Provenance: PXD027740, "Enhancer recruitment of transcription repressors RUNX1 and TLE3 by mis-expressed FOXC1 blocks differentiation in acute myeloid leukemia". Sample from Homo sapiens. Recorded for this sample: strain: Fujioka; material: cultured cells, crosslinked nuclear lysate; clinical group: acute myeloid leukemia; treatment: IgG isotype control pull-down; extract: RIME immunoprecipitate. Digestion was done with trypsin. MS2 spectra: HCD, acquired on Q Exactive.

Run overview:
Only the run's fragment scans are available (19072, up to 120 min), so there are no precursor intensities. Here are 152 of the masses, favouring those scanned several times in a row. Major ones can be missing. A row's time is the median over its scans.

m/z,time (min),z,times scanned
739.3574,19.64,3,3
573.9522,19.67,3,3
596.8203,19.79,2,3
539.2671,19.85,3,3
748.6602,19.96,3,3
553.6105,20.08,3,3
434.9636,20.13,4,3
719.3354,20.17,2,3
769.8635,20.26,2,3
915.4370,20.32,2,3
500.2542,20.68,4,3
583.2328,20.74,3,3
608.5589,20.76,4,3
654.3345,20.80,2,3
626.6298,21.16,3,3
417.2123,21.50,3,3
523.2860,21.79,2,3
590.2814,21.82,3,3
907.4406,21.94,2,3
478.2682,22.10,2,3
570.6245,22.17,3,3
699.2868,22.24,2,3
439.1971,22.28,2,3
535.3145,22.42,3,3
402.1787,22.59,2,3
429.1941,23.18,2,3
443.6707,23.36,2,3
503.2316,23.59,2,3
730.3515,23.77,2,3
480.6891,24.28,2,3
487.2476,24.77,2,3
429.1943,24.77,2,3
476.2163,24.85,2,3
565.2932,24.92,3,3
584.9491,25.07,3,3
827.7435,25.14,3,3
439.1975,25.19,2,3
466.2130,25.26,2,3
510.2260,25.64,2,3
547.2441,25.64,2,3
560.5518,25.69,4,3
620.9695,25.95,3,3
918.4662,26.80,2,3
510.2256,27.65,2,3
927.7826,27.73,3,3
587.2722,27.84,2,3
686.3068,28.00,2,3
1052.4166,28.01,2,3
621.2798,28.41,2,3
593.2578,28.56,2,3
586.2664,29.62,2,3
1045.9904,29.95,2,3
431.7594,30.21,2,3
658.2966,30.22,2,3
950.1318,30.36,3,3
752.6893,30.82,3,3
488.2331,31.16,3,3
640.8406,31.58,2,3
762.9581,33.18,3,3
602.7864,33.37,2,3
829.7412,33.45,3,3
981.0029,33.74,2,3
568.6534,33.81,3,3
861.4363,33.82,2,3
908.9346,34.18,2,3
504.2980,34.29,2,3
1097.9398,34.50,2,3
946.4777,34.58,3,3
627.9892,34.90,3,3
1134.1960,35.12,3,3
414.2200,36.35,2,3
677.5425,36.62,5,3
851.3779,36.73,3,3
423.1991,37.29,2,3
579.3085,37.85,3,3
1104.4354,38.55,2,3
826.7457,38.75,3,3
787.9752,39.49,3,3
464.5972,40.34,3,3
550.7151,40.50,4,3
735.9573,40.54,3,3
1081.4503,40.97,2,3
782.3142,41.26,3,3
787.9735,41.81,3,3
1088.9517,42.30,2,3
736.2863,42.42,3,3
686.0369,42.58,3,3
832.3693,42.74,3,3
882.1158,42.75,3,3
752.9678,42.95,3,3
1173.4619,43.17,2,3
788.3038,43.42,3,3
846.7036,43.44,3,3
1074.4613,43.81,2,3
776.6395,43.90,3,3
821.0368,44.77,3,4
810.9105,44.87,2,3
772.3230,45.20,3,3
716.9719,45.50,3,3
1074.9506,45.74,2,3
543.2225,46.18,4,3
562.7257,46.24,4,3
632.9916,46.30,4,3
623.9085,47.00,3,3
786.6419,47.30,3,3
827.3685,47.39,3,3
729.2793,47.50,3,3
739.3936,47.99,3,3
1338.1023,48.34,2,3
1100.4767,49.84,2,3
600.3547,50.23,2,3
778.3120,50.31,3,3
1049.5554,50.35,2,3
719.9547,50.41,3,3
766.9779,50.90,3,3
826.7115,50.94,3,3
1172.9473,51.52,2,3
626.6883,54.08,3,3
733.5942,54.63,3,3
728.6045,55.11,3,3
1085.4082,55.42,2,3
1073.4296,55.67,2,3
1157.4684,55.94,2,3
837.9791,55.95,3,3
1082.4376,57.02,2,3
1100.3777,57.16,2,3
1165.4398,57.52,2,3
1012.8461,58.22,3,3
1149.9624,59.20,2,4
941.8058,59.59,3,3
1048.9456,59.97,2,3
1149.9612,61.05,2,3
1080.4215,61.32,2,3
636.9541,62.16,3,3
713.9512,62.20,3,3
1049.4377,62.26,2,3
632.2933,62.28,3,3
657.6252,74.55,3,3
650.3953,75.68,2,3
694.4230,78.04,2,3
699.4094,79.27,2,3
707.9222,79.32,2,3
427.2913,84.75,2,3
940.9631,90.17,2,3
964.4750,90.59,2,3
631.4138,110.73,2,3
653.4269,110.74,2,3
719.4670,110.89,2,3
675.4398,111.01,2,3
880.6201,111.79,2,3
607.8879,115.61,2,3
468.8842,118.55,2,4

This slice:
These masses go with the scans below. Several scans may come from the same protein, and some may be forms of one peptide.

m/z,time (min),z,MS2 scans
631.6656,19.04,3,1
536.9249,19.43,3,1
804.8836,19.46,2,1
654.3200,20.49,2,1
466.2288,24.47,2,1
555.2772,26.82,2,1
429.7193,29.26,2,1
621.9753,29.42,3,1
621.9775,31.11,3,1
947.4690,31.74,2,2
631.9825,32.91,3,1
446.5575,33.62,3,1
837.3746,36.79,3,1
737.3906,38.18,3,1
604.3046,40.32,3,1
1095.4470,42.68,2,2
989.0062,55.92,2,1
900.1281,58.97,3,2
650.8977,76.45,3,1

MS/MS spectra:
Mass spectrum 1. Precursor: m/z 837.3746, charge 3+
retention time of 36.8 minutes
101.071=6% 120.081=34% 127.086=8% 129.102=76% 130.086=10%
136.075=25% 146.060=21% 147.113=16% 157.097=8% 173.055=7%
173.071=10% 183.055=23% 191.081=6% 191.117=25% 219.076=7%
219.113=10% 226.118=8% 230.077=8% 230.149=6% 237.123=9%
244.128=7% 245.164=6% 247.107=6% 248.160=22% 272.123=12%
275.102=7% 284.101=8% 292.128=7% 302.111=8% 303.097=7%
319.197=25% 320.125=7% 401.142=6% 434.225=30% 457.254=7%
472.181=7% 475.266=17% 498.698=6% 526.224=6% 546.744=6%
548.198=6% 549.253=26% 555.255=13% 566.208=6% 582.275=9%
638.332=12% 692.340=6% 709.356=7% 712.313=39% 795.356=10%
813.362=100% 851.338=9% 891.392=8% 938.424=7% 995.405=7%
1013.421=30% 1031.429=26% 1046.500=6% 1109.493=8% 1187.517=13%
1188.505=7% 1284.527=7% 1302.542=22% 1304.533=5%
Peak identities: 101.071 -> imm(Q) | 120.081 -> imm(F) | 129.102 -> y1-H2O | 130.086 -> y1-NH3 | 136.075 -> imm(Y) | 147.113 -> y1 | 157.097 -> internal GV | 173.055 -> internal DG | 191.117 -> a2 | 219.113 -> b2 | 230.077 -> internal ND | 230.149 -> y2-H2O | 248.160 -> y2 | 272.123 -> internal GVD | 292.128 -> internal QY | 302.111 -> internal W(+31.99)T-H2O | 319.197 -> y3 | 320.125 -> internal W(+31.99)T | 401.142 -> internal NDNG | 434.225 -> y4 | 457.254 -> b4-H2O | 475.266 -> b4 | 546.744 -> b10-NH3(2+) | 549.253 -> y5 | 555.255 -> b10(2+) | 638.332 -> b5 | 692.340 -> b6-NH3 | 712.313 -> y6 | 795.356 -> y7-H2O | 813.362 -> y7 | 891.392 -> b16-NH3(2+) | 1013.421 -> y8-H2O | 1031.429 -> y8 | 1109.493 -> b10 | 1187.517 -> y10 | 1284.527 -> y11-H2O | 1302.542 -> y11
Match: AFKQYANDNGVDGVW(+31.99)TYDDATK
Match confidence: probable
Source protein: Immunoglobulin G-binding protein G (spg, P06654, Streptococcus sp.), a common contaminant

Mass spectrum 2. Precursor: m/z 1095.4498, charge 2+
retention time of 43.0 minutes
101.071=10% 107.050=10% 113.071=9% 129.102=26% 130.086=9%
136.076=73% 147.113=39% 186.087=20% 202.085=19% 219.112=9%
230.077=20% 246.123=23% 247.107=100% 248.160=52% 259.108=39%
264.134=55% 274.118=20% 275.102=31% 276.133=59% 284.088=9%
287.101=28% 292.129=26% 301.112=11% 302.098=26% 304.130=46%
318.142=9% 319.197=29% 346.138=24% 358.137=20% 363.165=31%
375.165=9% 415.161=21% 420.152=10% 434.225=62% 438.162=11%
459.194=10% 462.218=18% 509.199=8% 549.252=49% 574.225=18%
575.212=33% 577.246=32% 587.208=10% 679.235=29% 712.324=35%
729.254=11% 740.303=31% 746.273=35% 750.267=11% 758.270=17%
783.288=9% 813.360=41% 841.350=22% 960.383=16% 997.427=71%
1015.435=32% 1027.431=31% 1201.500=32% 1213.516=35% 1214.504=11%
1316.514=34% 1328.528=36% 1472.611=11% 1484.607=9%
Peak identities: 101.071 -> a1 | 129.102 -> y1-H2O | 130.086 -> y1-NH3 | 136.076 -> imm(Y) | 147.113 -> y1 | 186.087 -> internal AN | 230.077 -> internal ND | 248.160 -> y2 | 264.134 -> a2 | 274.118 -> b2-H2O | 275.102 -> b2-NH3 | 284.088 -> internal DGE-H2O | 292.129 -> b2 | 301.112 -> internal AND | 302.098 -> internal DGE | 319.197 -> y3 | 346.138 -> b3-NH3 | 363.165 -> b3 | 434.225 -> y4 | 459.194 -> b4-H2O | 549.252 -> y5 | 574.225 -> b5-H2O | 575.212 -> b5-NH3 | 712.324 -> y6 | 746.273 -> b7-NH3 | 841.350 -> y7 | 1027.431 -> y8 | 1328.528 -> y11 | 1484.607 -> y13
Match: QYANDNGVDGEWT(+27.99)YDDATK
Match confidence: likely
Source protein: Immunoglobulin G-binding protein G (spg, P06654, Streptococcus sp.), a common contaminant, if the peptide is right

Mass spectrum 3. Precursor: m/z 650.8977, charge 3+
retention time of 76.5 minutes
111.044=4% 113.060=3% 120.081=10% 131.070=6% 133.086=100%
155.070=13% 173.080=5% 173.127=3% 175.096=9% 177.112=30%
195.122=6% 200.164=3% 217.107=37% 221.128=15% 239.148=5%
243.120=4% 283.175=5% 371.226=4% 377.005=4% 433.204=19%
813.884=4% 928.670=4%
Peak identities: no ion series assigned
Match: unidentified

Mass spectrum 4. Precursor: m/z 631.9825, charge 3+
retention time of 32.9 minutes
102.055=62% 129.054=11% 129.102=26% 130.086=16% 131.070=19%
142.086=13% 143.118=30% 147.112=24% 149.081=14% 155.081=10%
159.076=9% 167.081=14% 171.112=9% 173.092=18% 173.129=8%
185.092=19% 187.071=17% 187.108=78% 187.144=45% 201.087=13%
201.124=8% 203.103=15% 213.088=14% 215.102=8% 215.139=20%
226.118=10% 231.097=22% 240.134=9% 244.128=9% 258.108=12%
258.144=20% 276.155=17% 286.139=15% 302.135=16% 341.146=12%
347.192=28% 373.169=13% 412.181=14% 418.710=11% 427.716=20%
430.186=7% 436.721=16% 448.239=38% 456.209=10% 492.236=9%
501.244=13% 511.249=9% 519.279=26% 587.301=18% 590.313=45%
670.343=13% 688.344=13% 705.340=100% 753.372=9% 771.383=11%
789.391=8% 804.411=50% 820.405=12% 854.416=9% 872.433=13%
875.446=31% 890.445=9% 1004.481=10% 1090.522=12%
Peak identities: 102.055 -> imm(E) | 129.102 -> y1-H2O | 130.086 -> y1-NH3 | 143.118 -> internal AV-CO | 147.112 -> y1 | 155.081 -> internal AT-H2O | 159.076 -> internal GE-CO | 171.112 -> internal AV | 173.092 -> internal AT | 185.092 -> internal TT-H2O | 187.071 -> internal GE | 187.108 -> internal VD-CO | 187.144 -> a2 | 201.087 -> internal EA | 201.124 -> b3(2+) | 203.103 -> internal TT | 213.088 -> internal ET-H2O | 215.102 -> internal VD | 215.139 -> b2 | 231.097 -> internal ET | 244.128 -> internal K(+58.01)G | 258.108 -> internal DAA | 258.144 -> y2-H2O | 276.155 -> y2 | 286.139 -> internal AVD | 302.135 -> internal TEA | 347.192 -> y3 | 373.169 -> internal K(+58.01)GE | 436.721 -> b8-H2O(2+) | 448.239 -> y4 | 501.244 -> b9-H2O(2+) | 519.279 -> y5 | 587.301 -> b5 | 590.313 -> y6 | 670.343 -> b6-H2O | 688.344 -> b6 | 705.340 -> y7 | 771.383 -> b7-H2O | 789.391 -> b7 | 804.411 -> y8 | 872.433 -> b8-H2O | 875.446 -> y9 | 890.445 -> b8 | 1004.481 -> y10 | 1090.522 -> b10
Match: TLK(+58.01)GETTTEAVDAATAEK
Match confidence: likely
Source protein: Immunoglobulin G-binding protein G (spg, P06654, Streptococcus sp.), a common contaminant, if the peptide is right

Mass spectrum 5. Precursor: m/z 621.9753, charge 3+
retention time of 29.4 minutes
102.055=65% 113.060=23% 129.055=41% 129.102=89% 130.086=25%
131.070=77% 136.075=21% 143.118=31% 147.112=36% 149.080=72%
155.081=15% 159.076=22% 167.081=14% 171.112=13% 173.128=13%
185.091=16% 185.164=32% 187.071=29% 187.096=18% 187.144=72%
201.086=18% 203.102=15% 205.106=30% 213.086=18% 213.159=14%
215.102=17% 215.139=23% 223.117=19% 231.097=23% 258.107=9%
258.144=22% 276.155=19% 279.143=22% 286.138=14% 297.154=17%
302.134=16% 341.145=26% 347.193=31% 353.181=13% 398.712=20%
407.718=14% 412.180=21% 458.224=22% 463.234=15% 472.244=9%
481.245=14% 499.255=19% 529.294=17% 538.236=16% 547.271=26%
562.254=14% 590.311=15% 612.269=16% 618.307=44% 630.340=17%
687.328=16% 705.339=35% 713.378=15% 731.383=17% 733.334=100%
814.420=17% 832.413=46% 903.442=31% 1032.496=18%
Peak identities: 102.055 -> imm(E) | 129.102 -> y1-H2O | 130.086 -> y1-NH3 | 147.112 -> y1 | 187.144 -> a2 | 215.139 -> b2 | 258.107 -> internal DAA | 258.144 -> y2-H2O | 276.155 -> y2 | 286.138 -> internal AVD | 302.134 -> internal TEA | 347.193 -> y3 | 407.718 -> b8-H2O(2+) | 458.224 -> y4-H2O | 472.244 -> b9-H2O(2+) | 481.245 -> b9(2+) | 529.294 -> b5 | 547.271 -> y5 | 618.307 -> y6 | 630.340 -> b6 | 713.378 -> b7-H2O | 731.383 -> b7 | 733.334 -> y7 | 814.420 -> b8-H2O | 832.413 -> y8 | 903.442 -> y9
Match: TLKGETTTEAVDAAT(+27.99)AEK
Match confidence: probable
Source protein: Immunoglobulin G-binding protein G (spg, P06654, Streptococcus sp.), a common contaminant

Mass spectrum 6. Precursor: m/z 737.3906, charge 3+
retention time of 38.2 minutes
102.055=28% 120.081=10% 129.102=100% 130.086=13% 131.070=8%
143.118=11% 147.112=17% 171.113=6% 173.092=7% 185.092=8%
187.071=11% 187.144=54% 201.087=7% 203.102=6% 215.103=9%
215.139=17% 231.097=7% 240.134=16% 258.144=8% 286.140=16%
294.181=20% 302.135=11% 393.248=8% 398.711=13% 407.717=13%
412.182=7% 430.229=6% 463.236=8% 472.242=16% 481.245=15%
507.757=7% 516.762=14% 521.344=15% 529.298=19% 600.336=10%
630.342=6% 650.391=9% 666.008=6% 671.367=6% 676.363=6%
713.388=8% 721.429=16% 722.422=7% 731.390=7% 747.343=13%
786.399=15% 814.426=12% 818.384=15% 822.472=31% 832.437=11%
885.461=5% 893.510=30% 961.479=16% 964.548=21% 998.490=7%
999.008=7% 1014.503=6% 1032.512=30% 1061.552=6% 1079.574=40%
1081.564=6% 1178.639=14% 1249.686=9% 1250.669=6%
Relative to scan 5, this peptide measures about 346.25 Da heavier. Shared peaks include that scan's b2, b5, b6, b7, b9(2+) and y1. Shifted by that mass: scan 5's y5 to 893.510 (y8 here), y6 to 964.548 (y9 here), y7 to 1079.574 (y10 here), y8 to 1178.639 (y11 here), y9 to 1249.686 (y12 here).
Peak identities: 102.055 -> imm(E) | 120.081 -> imm(F) | 129.102 -> y1-H2O | 130.086 -> y1-NH3 | 143.118 -> internal AV-CO | 147.112 -> y1 | 171.113 -> internal AV | 173.092 -> internal AT | 185.092 -> internal TT-H2O | 187.071 -> internal GE | 187.144 -> a2 | 201.087 -> internal EA | 203.102 -> internal TT | 215.103 -> internal VD | 215.139 -> b2 | 231.097 -> internal ET | 240.134 -> internal EK-H2O | 258.144 -> internal EK | 286.140 -> internal AVD | 294.181 -> y2 | 302.135 -> internal TEA | 393.248 -> y3 | 407.717 -> b8-H2O(2+) | 430.229 -> internal TAEK | 472.242 -> b9-H2O(2+) | 481.245 -> b9(2+) | 507.757 -> b10-H2O(2+) | 516.762 -> b10(2+) | 521.344 -> y4 | 529.298 -> b5 | 630.342 -> b6 | 650.391 -> y5 | 666.008 -> y19(3+) | 713.388 -> b7-H2O | 721.429 -> y6 | 731.390 -> b7 | 814.426 -> b8-H2O | 822.472 -> y7 | 832.437 -> b8 | 893.510 -> y8 | 961.479 -> b9 | 964.548 -> y9 | 1014.503 -> b10-H2O | 1032.512 -> b10 | 1061.552 -> y10-H2O | 1079.574 -> y10 | 1178.639 -> y11 | 1249.686 -> y12
Match: TLKGETTTEAVDAATAEKVFK
Match confidence: confident
Source protein: Immunoglobulin G-binding protein G (spg, P06654, Streptococcus sp.), a common contaminant

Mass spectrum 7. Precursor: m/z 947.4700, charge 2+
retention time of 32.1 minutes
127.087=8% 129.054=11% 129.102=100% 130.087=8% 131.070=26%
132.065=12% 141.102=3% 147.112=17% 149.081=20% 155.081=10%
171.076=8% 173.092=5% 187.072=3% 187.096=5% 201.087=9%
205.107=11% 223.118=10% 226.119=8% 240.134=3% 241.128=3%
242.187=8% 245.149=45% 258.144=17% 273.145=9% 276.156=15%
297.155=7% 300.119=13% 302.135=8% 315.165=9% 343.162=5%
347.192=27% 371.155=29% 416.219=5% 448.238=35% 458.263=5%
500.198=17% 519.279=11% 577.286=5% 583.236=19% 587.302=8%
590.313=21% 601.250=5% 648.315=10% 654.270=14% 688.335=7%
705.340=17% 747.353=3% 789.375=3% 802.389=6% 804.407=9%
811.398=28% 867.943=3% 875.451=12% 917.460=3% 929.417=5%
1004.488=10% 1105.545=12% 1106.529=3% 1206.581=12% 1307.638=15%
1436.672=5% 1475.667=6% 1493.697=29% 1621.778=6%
Peak identities: no ion series assigned
Match: no peptide assigned

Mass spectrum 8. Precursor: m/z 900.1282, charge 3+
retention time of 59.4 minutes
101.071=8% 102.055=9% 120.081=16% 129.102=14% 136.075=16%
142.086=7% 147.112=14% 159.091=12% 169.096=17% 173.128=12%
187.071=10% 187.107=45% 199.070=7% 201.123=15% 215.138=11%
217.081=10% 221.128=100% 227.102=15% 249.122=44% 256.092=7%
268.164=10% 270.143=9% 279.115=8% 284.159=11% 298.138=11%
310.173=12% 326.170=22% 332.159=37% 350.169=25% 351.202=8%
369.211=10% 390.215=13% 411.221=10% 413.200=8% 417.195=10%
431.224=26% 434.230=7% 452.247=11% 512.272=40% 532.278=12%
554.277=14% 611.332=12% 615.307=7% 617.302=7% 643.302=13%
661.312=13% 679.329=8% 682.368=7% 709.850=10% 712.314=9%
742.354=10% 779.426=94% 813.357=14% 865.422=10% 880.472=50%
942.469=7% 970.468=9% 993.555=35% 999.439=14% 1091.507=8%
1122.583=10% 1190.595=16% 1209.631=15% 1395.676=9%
Peak identities: 102.055 -> imm(E) | 120.081 -> imm(F) | 129.102 -> y1-H2O | 136.075 -> imm(Y) | 147.112 -> y1 | 169.096 -> internal PA | 173.128 -> internal TV-CO | 187.071 -> internal DA | 199.070 -> internal SE-H2O | 201.123 -> internal TV | 215.138 -> internal LT | 217.081 -> internal SE | 221.128 -> a2 | 227.102 -> internal PE | 249.122 -> b2 | 268.164 -> internal PAV | 270.143 -> internal TPA | 284.159 -> internal K(+58.01)P | 310.173 -> y2 | 326.170 -> internal PEV | 332.159 -> b3-H2O | 350.169 -> b3 | 369.211 -> internal TPAV | 390.215 -> y7(2+) | 411.221 -> y3 | 413.200 -> internal EK(+58.01)P | 417.195 -> internal TEK(+58.01) | 431.224 -> b4-H2O | 512.272 -> y4 | 532.278 -> b5-H2O | 554.277 -> internal PEVID | 611.332 -> y5 | 661.312 -> b6-H2O | 679.329 -> b6 | 682.368 -> y6 | 709.850 -> b12(2+) | 779.426 -> y7 | 865.422 -> b7 | 880.472 -> y8 | 993.555 -> y9 | 1091.507 -> b9 | 1122.583 -> y10 | 1190.595 -> b10 | 1209.631 -> y11 | 1395.676 -> y13
Match: TFTVTEK(+58.01)PEVIDASELTPAVTTYK
Match confidence: likely
Source protein: Immunoglobulin G-binding protein G (spg, P06654, Streptococcus sp.), a common contaminant, if the peptide is right

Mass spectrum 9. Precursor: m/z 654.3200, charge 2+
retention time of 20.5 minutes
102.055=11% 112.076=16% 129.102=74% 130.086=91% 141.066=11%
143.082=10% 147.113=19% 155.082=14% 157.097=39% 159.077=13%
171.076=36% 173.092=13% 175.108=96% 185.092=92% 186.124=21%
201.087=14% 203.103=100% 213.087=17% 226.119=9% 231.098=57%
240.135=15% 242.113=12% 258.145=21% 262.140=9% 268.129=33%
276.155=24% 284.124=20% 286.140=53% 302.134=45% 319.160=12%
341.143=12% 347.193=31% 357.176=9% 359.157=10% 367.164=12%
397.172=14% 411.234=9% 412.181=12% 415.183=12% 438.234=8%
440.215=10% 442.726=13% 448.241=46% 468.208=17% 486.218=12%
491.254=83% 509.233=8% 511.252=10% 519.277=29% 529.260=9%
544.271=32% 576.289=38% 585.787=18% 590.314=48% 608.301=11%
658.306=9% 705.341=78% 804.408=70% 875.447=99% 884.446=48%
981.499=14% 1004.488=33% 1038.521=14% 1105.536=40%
Relative to scan 5, the neutral mass is about 556.28 Da lighter. The peaks in common include that scan's y1, y2 and y3.
Peak identities: 102.055 -> imm(E) | 129.102 -> y1-H2O | 130.086 -> y1-NH3 | 143.082 -> internal AA | 147.113 -> y1 | 155.082 -> internal AT-H2O | 173.092 -> internal AT | 175.108 -> a2 | 185.092 -> b2-H2O | 201.087 -> internal EA | 203.103 -> b2 | 213.087 -> internal TE-H2O | 231.098 -> internal TE | 258.145 -> y2-H2O | 276.155 -> y2 | 284.124 -> internal TEA-H2O | 286.140 -> b3-H2O | 302.134 -> internal TEA | 347.193 -> y3 | 357.176 -> internal AVDA | 359.157 -> internal DAAT | 415.183 -> b4-H2O | 448.241 -> y4 | 486.218 -> b5-H2O | 519.277 -> y5 | 544.271 -> y11-H2O(2+) | 590.314 -> y6 | 705.341 -> y7 | 804.408 -> y8 | 875.447 -> y9 | 1004.488 -> y10 | 1105.536 -> y11
Match: TTTEAVDAATAEK
Match confidence: confident
Source protein: Immunoglobulin G-binding protein G (spg, P06654, Streptococcus sp.), a common contaminant

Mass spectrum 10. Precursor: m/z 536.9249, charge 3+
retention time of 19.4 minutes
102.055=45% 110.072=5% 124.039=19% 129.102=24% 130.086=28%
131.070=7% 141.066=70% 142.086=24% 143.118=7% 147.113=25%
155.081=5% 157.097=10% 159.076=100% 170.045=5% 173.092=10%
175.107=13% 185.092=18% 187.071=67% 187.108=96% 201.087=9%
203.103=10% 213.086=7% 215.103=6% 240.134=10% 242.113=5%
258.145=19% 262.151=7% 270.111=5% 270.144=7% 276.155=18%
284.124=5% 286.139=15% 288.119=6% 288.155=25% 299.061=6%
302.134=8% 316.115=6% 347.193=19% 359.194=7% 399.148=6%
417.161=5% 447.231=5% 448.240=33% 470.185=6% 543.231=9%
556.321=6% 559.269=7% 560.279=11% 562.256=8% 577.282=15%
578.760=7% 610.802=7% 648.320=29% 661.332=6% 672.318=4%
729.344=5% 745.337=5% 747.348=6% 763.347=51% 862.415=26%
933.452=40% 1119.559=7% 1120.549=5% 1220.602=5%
Peak identities: 102.055 -> imm(E) | 129.102 -> y1-H2O | 130.086 -> y1-NH3 | 147.113 -> y1 | 155.081 -> internal TA-H2O | 159.076 -> a2 | 173.092 -> internal TA | 175.107 -> internal TT-CO | 185.092 -> internal TT-H2O | 187.071 -> b2 | 187.108 -> internal VD-CO | 201.087 -> internal AE | 203.103 -> internal TT | 215.103 -> internal VD | 258.145 -> y2-H2O | 270.111 -> b3-H2O | 270.144 -> internal TK(+58.01)-H2O | 276.155 -> y2 | 284.124 -> internal AET-H2O | 286.139 -> internal AVD | 288.119 -> b3 | 288.155 -> internal TK(+58.01) | 302.134 -> internal AET | 316.115 -> internal DAE | 347.193 -> y3 | 359.194 -> internal TK(+58.01)A | 417.161 -> internal DAET | 448.240 -> y4 | 559.269 -> y5-H2O | 560.279 -> y10(2+) | 577.282 -> y5 | 610.802 -> y11(2+) | 648.320 -> y6 | 661.332 -> y12(2+) | 729.344 -> b7-H2O | 745.337 -> y7-H2O | 747.348 -> b7 | 763.347 -> y7 | 862.415 -> y8 | 933.452 -> y9 | 1119.559 -> y10 | 1220.602 -> y11
Match: GETTTK(+58.01)AVDAETAEK
Match confidence: likely
Source protein: Immunoglobulin G-binding protein G (spg, P06654, Streptococcus sp.), a common contaminant, if the peptide is right

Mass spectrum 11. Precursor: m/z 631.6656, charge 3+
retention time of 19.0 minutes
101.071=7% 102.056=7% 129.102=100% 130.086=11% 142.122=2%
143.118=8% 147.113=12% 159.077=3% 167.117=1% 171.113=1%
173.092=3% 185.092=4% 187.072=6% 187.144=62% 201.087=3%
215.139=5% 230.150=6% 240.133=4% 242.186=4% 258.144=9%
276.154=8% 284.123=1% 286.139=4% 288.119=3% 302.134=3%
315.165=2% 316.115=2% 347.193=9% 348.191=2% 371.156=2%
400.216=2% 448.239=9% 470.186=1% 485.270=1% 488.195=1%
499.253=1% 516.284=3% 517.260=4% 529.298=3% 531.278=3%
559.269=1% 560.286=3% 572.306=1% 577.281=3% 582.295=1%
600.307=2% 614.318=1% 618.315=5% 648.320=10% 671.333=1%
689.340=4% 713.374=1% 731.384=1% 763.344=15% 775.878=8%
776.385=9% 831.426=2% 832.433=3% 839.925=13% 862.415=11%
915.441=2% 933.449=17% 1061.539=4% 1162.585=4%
Peak identities: 102.056 -> imm(E) | 129.102 -> y1-H2O | 130.086 -> y1-NH3 | 143.118 -> internal AV-CO | 147.113 -> y1 | 159.077 -> internal GE-CO | 171.113 -> internal AV | 173.092 -> internal TA | 187.072 -> internal GE | 187.144 -> a2 | 201.087 -> internal AE | 215.139 -> b2 | 230.150 -> internal TK | 242.186 -> internal LK | 258.144 -> y2-H2O | 276.154 -> y2 | 284.123 -> internal AET-H2O | 286.139 -> internal AVD | 288.119 -> internal GET | 302.134 -> internal AET | 315.165 -> internal KGE | 316.115 -> internal DAE | 347.193 -> y3 | 448.239 -> y4 | 516.284 -> b10(2+) | 529.298 -> b5 | 531.278 -> y10(2+) | 559.269 -> y5-H2O | 560.286 -> y16(3+) | 577.281 -> y5 | 648.320 -> y6 | 713.374 -> b7-H2O | 731.384 -> b7 | 763.344 -> y7 | 775.878 -> y15(2+) | 776.385 -> y15(2+) 13C | 831.426 -> y16-NH3(2+) | 832.433 -> b8 | 839.925 -> y16(2+) | 862.415 -> y8 | 915.441 -> y9-H2O | 933.449 -> y9 | 1061.539 -> y10 | 1162.585 -> y11
Match: TLKGETTTKAVDAETAEK
Match confidence: confident
Source protein: Immunoglobulin G-binding protein G (spg, P06654, Streptococcus sp.), a common contaminant

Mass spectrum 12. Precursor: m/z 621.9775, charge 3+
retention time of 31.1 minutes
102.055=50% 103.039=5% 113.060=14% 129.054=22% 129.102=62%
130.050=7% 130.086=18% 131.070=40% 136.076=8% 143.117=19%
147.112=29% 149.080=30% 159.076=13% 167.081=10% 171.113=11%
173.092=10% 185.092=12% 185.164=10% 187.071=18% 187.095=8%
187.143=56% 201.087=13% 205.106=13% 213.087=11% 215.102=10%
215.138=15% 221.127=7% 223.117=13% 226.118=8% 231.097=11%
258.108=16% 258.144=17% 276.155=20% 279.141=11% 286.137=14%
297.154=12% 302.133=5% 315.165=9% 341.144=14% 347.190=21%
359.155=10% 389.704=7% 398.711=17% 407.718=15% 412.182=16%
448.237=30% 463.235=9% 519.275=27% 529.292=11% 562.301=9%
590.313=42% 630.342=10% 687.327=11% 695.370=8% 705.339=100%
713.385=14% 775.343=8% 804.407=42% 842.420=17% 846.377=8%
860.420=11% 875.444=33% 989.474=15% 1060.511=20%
Same precursor as scan 5, but 2 min later. A modification may sit on another residue here, which would move the fragments between the two sites. Shared peaks include that scan's b2, b5, b6, y1, y2 and y3.
Peak identities: 102.055 -> imm(E) | 129.102 -> y1-H2O | 130.086 -> y1-NH3 | 143.117 -> internal AV-CO | 147.112 -> y1 | 159.076 -> internal GE-CO | 171.113 -> internal AV | 173.092 -> internal AT | 187.071 -> internal GE | 187.143 -> a2 | 201.087 -> internal EA | 213.087 -> internal ET-H2O | 215.102 -> internal VD | 215.138 -> b2 | 231.097 -> internal ET | 258.108 -> internal DAA | 258.144 -> y2-H2O | 276.155 -> y2 | 286.137 -> internal AVD | 297.154 -> internal KGE-H2O | 302.133 -> internal TAE | 315.165 -> internal KGE | 347.190 -> y3 | 359.155 -> internal DAAT | 448.237 -> y4 | 519.275 -> y5 | 529.292 -> b5 | 590.313 -> y6 | 630.342 -> b6 | 687.327 -> y7-H2O | 705.339 -> y7 | 713.385 -> b7-H2O | 804.407 -> y8 | 842.420 -> b8-H2O | 875.444 -> y9 | 989.474 -> b9 | 1060.511 -> b10
Match: TLKGETTT(+27.99)EAVDAATAEK
Match confidence: likely
Other candidates: TLKGETT(+27.99)TEAVDAATAEK - unlikely
Localization is not certain.
Source protein: Immunoglobulin G-binding protein G (spg, P06654, Streptococcus sp.), a common contaminant

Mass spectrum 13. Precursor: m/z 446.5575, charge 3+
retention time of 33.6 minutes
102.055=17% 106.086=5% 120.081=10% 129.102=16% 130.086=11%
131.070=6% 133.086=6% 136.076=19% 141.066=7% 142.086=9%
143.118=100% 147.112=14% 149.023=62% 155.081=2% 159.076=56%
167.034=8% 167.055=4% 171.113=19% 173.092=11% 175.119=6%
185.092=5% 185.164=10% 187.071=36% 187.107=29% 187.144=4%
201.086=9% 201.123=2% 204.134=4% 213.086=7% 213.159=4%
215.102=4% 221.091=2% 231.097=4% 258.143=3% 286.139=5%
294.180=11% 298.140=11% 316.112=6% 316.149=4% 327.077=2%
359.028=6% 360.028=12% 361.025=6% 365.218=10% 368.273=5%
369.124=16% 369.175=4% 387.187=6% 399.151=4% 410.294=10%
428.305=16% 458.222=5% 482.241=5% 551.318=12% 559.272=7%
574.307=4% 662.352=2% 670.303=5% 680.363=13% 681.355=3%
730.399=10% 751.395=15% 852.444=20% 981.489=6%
Peak identities: 102.055 -> imm(E) | 120.081 -> imm(F) | 129.102 -> y1-H2O | 130.086 -> y1-NH3 | 143.118 -> a2 | 147.112 -> y1 | 171.113 -> b2 | 258.143 -> a3 | 286.139 -> b3 | 294.180 -> y2 | 316.112 -> internal DAE | 365.218 -> y3 | 369.175 -> internal AEK(+58.01)-H2O | 387.187 -> internal AEK(+58.01) | 458.222 -> internal AEK(+58.01)A | 482.241 -> y8-H2O(2+) | 551.318 -> y4 | 662.352 -> y5-H2O | 680.363 -> y5 | 751.395 -> y6 | 852.444 -> y7 | 981.489 -> y8
Match: AVDAETAEK(+58.01)AFK
Match confidence: likely
Source protein: Immunoglobulin G-binding protein G (spg, P06654, Streptococcus sp.), a common contaminant, if the peptide is right

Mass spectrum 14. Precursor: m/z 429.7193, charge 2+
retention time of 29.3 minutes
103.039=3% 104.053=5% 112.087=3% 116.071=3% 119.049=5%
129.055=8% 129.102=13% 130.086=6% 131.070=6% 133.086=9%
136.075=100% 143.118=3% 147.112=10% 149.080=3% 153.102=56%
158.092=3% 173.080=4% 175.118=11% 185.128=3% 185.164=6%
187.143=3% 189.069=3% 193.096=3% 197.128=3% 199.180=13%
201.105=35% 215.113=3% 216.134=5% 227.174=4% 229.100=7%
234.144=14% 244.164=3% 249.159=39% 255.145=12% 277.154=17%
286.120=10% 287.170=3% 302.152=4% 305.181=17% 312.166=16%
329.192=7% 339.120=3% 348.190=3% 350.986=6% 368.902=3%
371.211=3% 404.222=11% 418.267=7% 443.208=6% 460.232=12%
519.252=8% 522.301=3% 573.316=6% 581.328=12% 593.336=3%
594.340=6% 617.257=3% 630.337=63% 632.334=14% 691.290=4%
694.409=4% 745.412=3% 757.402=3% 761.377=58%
Peak identities: 104.053 -> imm(M) | 112.087 -> imm(R-NH3) | 158.092 -> y1-NH3 | 175.118 -> y1 | 201.105 -> a2 | 229.100 -> b2 | 255.145 -> y2-NH3 | 286.120 -> b3 | 302.152 -> internal MGL | 312.166 -> y3-NH3 | 329.192 -> y3 | 443.208 -> y4-NH3 | 460.232 -> y4 | 573.316 -> y5 | 630.337 -> y6 | 761.377 -> y7
Match: PMGLMGPR
Match confidence: confident
Source protein: Collagen alpha-2(I) chain (COL1A2, P08123)

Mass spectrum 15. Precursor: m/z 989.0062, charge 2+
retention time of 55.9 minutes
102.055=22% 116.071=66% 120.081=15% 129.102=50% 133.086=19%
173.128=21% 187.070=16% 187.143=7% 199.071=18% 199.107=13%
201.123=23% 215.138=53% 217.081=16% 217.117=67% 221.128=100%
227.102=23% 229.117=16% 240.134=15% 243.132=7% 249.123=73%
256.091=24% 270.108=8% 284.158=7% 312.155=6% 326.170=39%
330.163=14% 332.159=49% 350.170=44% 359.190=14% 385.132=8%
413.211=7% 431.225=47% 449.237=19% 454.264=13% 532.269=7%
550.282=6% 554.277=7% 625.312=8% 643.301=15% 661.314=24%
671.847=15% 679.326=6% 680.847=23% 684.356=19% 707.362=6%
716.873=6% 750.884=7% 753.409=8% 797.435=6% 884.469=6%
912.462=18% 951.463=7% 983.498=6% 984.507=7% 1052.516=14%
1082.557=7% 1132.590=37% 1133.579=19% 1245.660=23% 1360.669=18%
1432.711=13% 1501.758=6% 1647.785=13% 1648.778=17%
Peak identities: 102.055 -> imm(E) | 116.071 -> y1 | 120.081 -> imm(F) | 173.128 -> internal TV-CO | 187.070 -> internal DA | 187.143 -> internal LT-CO | 199.071 -> internal SE-H2O | 199.107 -> y2-H2O | 201.123 -> internal TV | 215.138 -> internal LT | 217.081 -> internal SE | 217.117 -> y2 | 221.128 -> a2 | 227.102 -> internal PE | 229.117 -> internal EV | 243.132 -> internal EL | 249.123 -> b2 | 312.155 -> internal VTE-H2O | 326.170 -> internal PEV | 330.163 -> internal VTE | 332.159 -> b3-H2O | 350.170 -> b3 | 359.190 -> internal TEK | 431.225 -> b4-H2O | 449.237 -> b4 | 454.264 -> internal KPEV | 532.269 -> b5-H2O | 550.282 -> b5 | 554.277 -> internal PEVID | 625.312 -> internal PEVIDA | 661.314 -> b6-H2O | 671.847 -> b12-H2O(2+) | 679.326 -> b6 | 680.847 -> b12(2+) | 707.362 -> b13-H2O(2+) | 750.884 -> b14-H2O(2+) | 1132.590 -> b10 | 1245.660 -> b11 | 1501.758 -> b14-NH3 | 1647.785 -> b15 | 1648.778 -> b15 13C
Match: TFTVTEKPEVIDASELTP
Match confidence: confident
Source protein: Immunoglobulin G-binding protein G (spg, P06654, Streptococcus sp.), a common contaminant

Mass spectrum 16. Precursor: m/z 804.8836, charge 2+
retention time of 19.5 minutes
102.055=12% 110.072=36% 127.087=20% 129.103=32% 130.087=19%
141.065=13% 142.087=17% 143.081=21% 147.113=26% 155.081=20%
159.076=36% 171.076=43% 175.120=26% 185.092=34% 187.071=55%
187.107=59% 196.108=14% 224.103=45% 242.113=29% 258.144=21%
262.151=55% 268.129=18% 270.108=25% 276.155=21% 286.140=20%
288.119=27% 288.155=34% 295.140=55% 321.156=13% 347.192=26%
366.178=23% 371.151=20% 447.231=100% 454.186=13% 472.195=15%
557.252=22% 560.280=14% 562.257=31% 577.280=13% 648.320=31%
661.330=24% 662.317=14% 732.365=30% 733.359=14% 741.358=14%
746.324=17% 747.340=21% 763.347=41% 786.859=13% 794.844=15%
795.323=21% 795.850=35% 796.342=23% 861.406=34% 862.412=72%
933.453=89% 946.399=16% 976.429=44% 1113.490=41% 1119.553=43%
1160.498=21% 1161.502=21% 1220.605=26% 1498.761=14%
Against scan 11, the neutral mass is about 284.22 Da lighter. Recurring here: that scan's y1, y2, y3, y5, y6, y7, y8 and y9.
Peak identities: 102.055 -> imm(E) | 129.103 -> y1-H2O | 130.087 -> y1-NH3 | 147.113 -> y1 | 159.076 -> a2 | 187.071 -> b2 | 258.144 -> y2-H2O | 270.108 -> b3-H2O | 276.155 -> y2 | 286.140 -> internal AVD | 288.119 -> b3 | 347.192 -> y3 | 560.280 -> y10(2+) | 577.280 -> y5 | 648.320 -> y6 | 661.330 -> y12(2+) | 746.324 -> y7-NH3 | 763.347 -> y7 | 862.412 -> y8 | 933.453 -> y9 | 1119.553 -> y10 | 1220.605 -> y11
Match: GETTTK(+58.01)AVDAETAEK
Match confidence: likely
Source protein: Immunoglobulin G-binding protein G (spg, P06654, Streptococcus sp.), a common contaminant, if the peptide is right

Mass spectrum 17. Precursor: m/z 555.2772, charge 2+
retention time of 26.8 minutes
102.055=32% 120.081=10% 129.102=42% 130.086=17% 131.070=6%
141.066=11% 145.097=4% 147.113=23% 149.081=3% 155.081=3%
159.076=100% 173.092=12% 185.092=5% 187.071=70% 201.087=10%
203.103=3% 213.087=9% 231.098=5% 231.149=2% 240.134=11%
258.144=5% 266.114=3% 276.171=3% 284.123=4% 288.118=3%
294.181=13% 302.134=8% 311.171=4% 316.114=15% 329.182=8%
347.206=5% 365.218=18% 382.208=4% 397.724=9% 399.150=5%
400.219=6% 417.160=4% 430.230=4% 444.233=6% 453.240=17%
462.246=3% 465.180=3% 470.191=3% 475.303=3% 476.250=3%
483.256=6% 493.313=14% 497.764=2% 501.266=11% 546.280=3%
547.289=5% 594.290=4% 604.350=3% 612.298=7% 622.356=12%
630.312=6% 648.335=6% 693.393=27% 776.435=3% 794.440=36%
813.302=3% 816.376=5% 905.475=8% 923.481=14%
Peak identities: 102.055 -> imm(E) | 120.081 -> imm(F) | 129.102 -> y1-H2O | 130.086 -> y1-NH3 | 145.097 -> internal TA-CO | 147.113 -> y1 | 155.081 -> internal TA-H2O | 159.076 -> a2 | 173.092 -> internal TA | 187.071 -> b2 | 201.087 -> internal AE | 203.103 -> internal ET-CO | 213.087 -> internal ET-H2O | 231.098 -> internal ET | 240.134 -> internal EK-H2O | 258.144 -> internal EK | 276.171 -> y2-H2O | 284.123 -> internal AET-H2O | 288.118 -> a3 | 294.181 -> y2 | 302.134 -> internal AET | 311.171 -> internal AEK-H2O | 316.114 -> b3 | 329.182 -> internal AEK | 347.206 -> y3-H2O | 365.218 -> y3 | 397.724 -> y7(2+) | 399.150 -> b4-H2O | 400.219 -> internal AEKA | 417.160 -> b4 | 430.230 -> internal TAEK | 453.240 -> y8-H2O(2+) | 462.246 -> y8(2+) | 470.191 -> b5-H2O | 475.303 -> y4-H2O | 476.250 -> internal EKAF | 493.313 -> y4 | 497.764 -> y9(2+) | 604.350 -> y5-H2O | 622.356 -> y5 | 693.393 -> y6 | 776.435 -> y7-H2O | 794.440 -> y7 | 816.376 -> b8 | 905.475 -> y8-H2O | 923.481 -> y8
Match: DAETAEKAFK
Match confidence: confident
Source protein: Immunoglobulin G-binding protein G (spg, P06654, Streptococcus sp.), a common contaminant

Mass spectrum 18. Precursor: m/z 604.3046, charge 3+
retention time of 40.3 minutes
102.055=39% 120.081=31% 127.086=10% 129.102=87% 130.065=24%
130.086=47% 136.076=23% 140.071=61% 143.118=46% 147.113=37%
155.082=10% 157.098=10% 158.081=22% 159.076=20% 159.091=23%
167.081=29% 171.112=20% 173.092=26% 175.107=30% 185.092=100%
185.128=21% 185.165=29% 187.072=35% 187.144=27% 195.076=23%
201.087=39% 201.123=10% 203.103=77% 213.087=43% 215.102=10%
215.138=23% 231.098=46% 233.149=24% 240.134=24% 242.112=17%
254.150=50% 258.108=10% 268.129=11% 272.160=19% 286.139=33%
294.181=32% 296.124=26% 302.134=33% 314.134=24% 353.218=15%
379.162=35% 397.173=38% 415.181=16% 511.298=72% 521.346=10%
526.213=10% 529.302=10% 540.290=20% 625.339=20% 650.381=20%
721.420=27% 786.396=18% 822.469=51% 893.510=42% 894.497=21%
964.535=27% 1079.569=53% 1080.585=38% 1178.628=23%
Relative to scan 6, this peptide measures about 399.26 Da lighter. Shared peaks include scan 6's y4, y5, y6, y7, y8, y9, y10 and y11.
Peak identities: 102.055 -> a1 | 120.081 -> imm(F) | 129.102 -> y1-H2O | 130.086 -> y1-NH3 | 147.113 -> y1 | 203.103 -> a2 | 213.087 -> b2-H2O | 231.098 -> b2 | 258.108 -> internal DAA | 286.139 -> internal AVD | 294.181 -> y2 | 302.134 -> internal TEA | 314.134 -> b3-H2O | 415.181 -> b4-H2O | 521.346 -> y4 | 540.290 -> y10(2+) | 625.339 -> y12(2+) | 650.381 -> y5 | 721.420 -> y6 | 822.469 -> y7 | 893.510 -> y8 | 964.535 -> y9 | 1079.569 -> y10 | 1178.628 -> y11
Match: ETTTEAVDAATAEKVFK
Match confidence: confident
Source protein: Immunoglobulin G-binding protein G (spg, P06654, Streptococcus sp.), a common contaminant

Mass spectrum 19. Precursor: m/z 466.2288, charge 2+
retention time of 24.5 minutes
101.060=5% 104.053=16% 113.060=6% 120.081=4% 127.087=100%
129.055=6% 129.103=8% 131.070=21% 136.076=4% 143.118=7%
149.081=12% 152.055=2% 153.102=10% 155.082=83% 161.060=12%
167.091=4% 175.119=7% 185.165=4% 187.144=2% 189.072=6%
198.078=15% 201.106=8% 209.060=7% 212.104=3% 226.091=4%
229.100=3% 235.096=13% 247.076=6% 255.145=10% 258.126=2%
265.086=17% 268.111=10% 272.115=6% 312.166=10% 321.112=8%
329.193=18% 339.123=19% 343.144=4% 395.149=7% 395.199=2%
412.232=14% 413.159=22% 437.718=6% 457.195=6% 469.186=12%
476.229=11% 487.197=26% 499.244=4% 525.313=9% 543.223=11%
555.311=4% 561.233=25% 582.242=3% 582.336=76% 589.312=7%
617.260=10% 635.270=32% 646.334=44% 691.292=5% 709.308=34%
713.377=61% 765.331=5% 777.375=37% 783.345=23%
Compared with scan 14, the neutral mass is about 73.02 Da heavier. Shared peaks include scan 14's y1 and y3. Moved by the same mass: that scan's y5 to 646.334 (y6 here).
Peak identities: 104.053 -> imm(M) | 127.087 -> a2 | 155.082 -> b2 | 175.119 -> y1 | 255.145 -> y2-NH3 | 258.126 -> a3 | 268.111 -> b3-H2O | 312.166 -> y3-NH3 | 329.193 -> y3 | 343.144 -> b4 | 412.232 -> y4-CH4SO | 437.718 -> y8(2+) | 476.229 -> y4 | 525.313 -> y5-CH4SO | 582.336 -> y6-CH4SO | 589.312 -> y5 | 646.334 -> y6 | 713.377 -> y7-CH4SO | 777.375 -> y7
Match: GPMGLM(+15.99)GPR
Match confidence: confident
Source protein: Collagen alpha-2(I) chain (COL1A2, P08123)

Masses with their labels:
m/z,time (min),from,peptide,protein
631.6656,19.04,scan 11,TLKGETTTKAVDAETAEK,"spg of Streptococcus sp., a contaminant"
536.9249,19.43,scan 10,GETTTK(+58.01)AVDAETAEK (uncertain),"spg of Streptococcus sp., a contaminant, if the peptide is right"
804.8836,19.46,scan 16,GETTTK(+58.01)AVDAETAEK (uncertain),"spg of Streptococcus sp., a contaminant, if the peptide is right"
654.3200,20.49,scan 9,TTTEAVDAATAEK,"spg of Streptococcus sp., a contaminant"
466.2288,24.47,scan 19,GPMGLM(+15.99)GPR,COL1A2
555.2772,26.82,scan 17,DAETAEKAFK,"spg of Streptococcus sp., a contaminant"
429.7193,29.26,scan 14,PMGLMGPR,COL1A2
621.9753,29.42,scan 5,TLKGETTTEAVDAAT(+27.99)AEK,"spg of Streptococcus sp., a contaminant"
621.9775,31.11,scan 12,TLKGETTT(+27.99)EAVDAATAEK (site uncertain),"spg of Streptococcus sp., a contaminant"
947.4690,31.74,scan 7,no label,-
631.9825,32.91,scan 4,TLK(+58.01)GETTTEAVDAATAEK (uncertain),"spg of Streptococcus sp., a contaminant, if the peptide is right"
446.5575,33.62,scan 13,AVDAETAEK(+58.01)AFK (uncertain),"spg of Streptococcus sp., a contaminant, if the peptide is right"
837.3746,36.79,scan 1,AFKQYANDNGVDGVW(+31.99)TYDDATK,"spg of Streptococcus sp., a contaminant"
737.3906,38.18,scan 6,TLKGETTTEAVDAATAEKVFK,"spg of Streptococcus sp., a contaminant"
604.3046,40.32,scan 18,ETTTEAVDAATAEKVFK,"spg of Streptococcus sp., a contaminant"
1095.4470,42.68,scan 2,QYANDNGVDGEWT(+27.99)YDDATK (uncertain),"spg of Streptococcus sp., a contaminant, if the peptide is right"
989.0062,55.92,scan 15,TFTVTEKPEVIDASELTP,"spg of Streptococcus sp., a contaminant"
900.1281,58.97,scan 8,TFTVTEK(+58.01)PEVIDASELTPAVTTYK (uncertain),"spg of Streptococcus sp., a contaminant, if the peptide is right"
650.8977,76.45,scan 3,no label,-

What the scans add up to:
- Scans 1, 5, 6, 9, 11, 12, 15, 17 and 18: 8 peptides of Immunoglobulin G-binding protein G (spg, P06654, Streptococcus sp.), a common contaminant. These scans cover residues 237-257, 277-294 and 307-346 of its 448 residues. Scans 2, 4, 8, 10, 13 and 16 may belong here too.
- Scans 14 and 19: 2 peptides of Collagen alpha-2(I) chain (COL1A2, P08123). These scans cover residues 91-99 of its 1366 residues.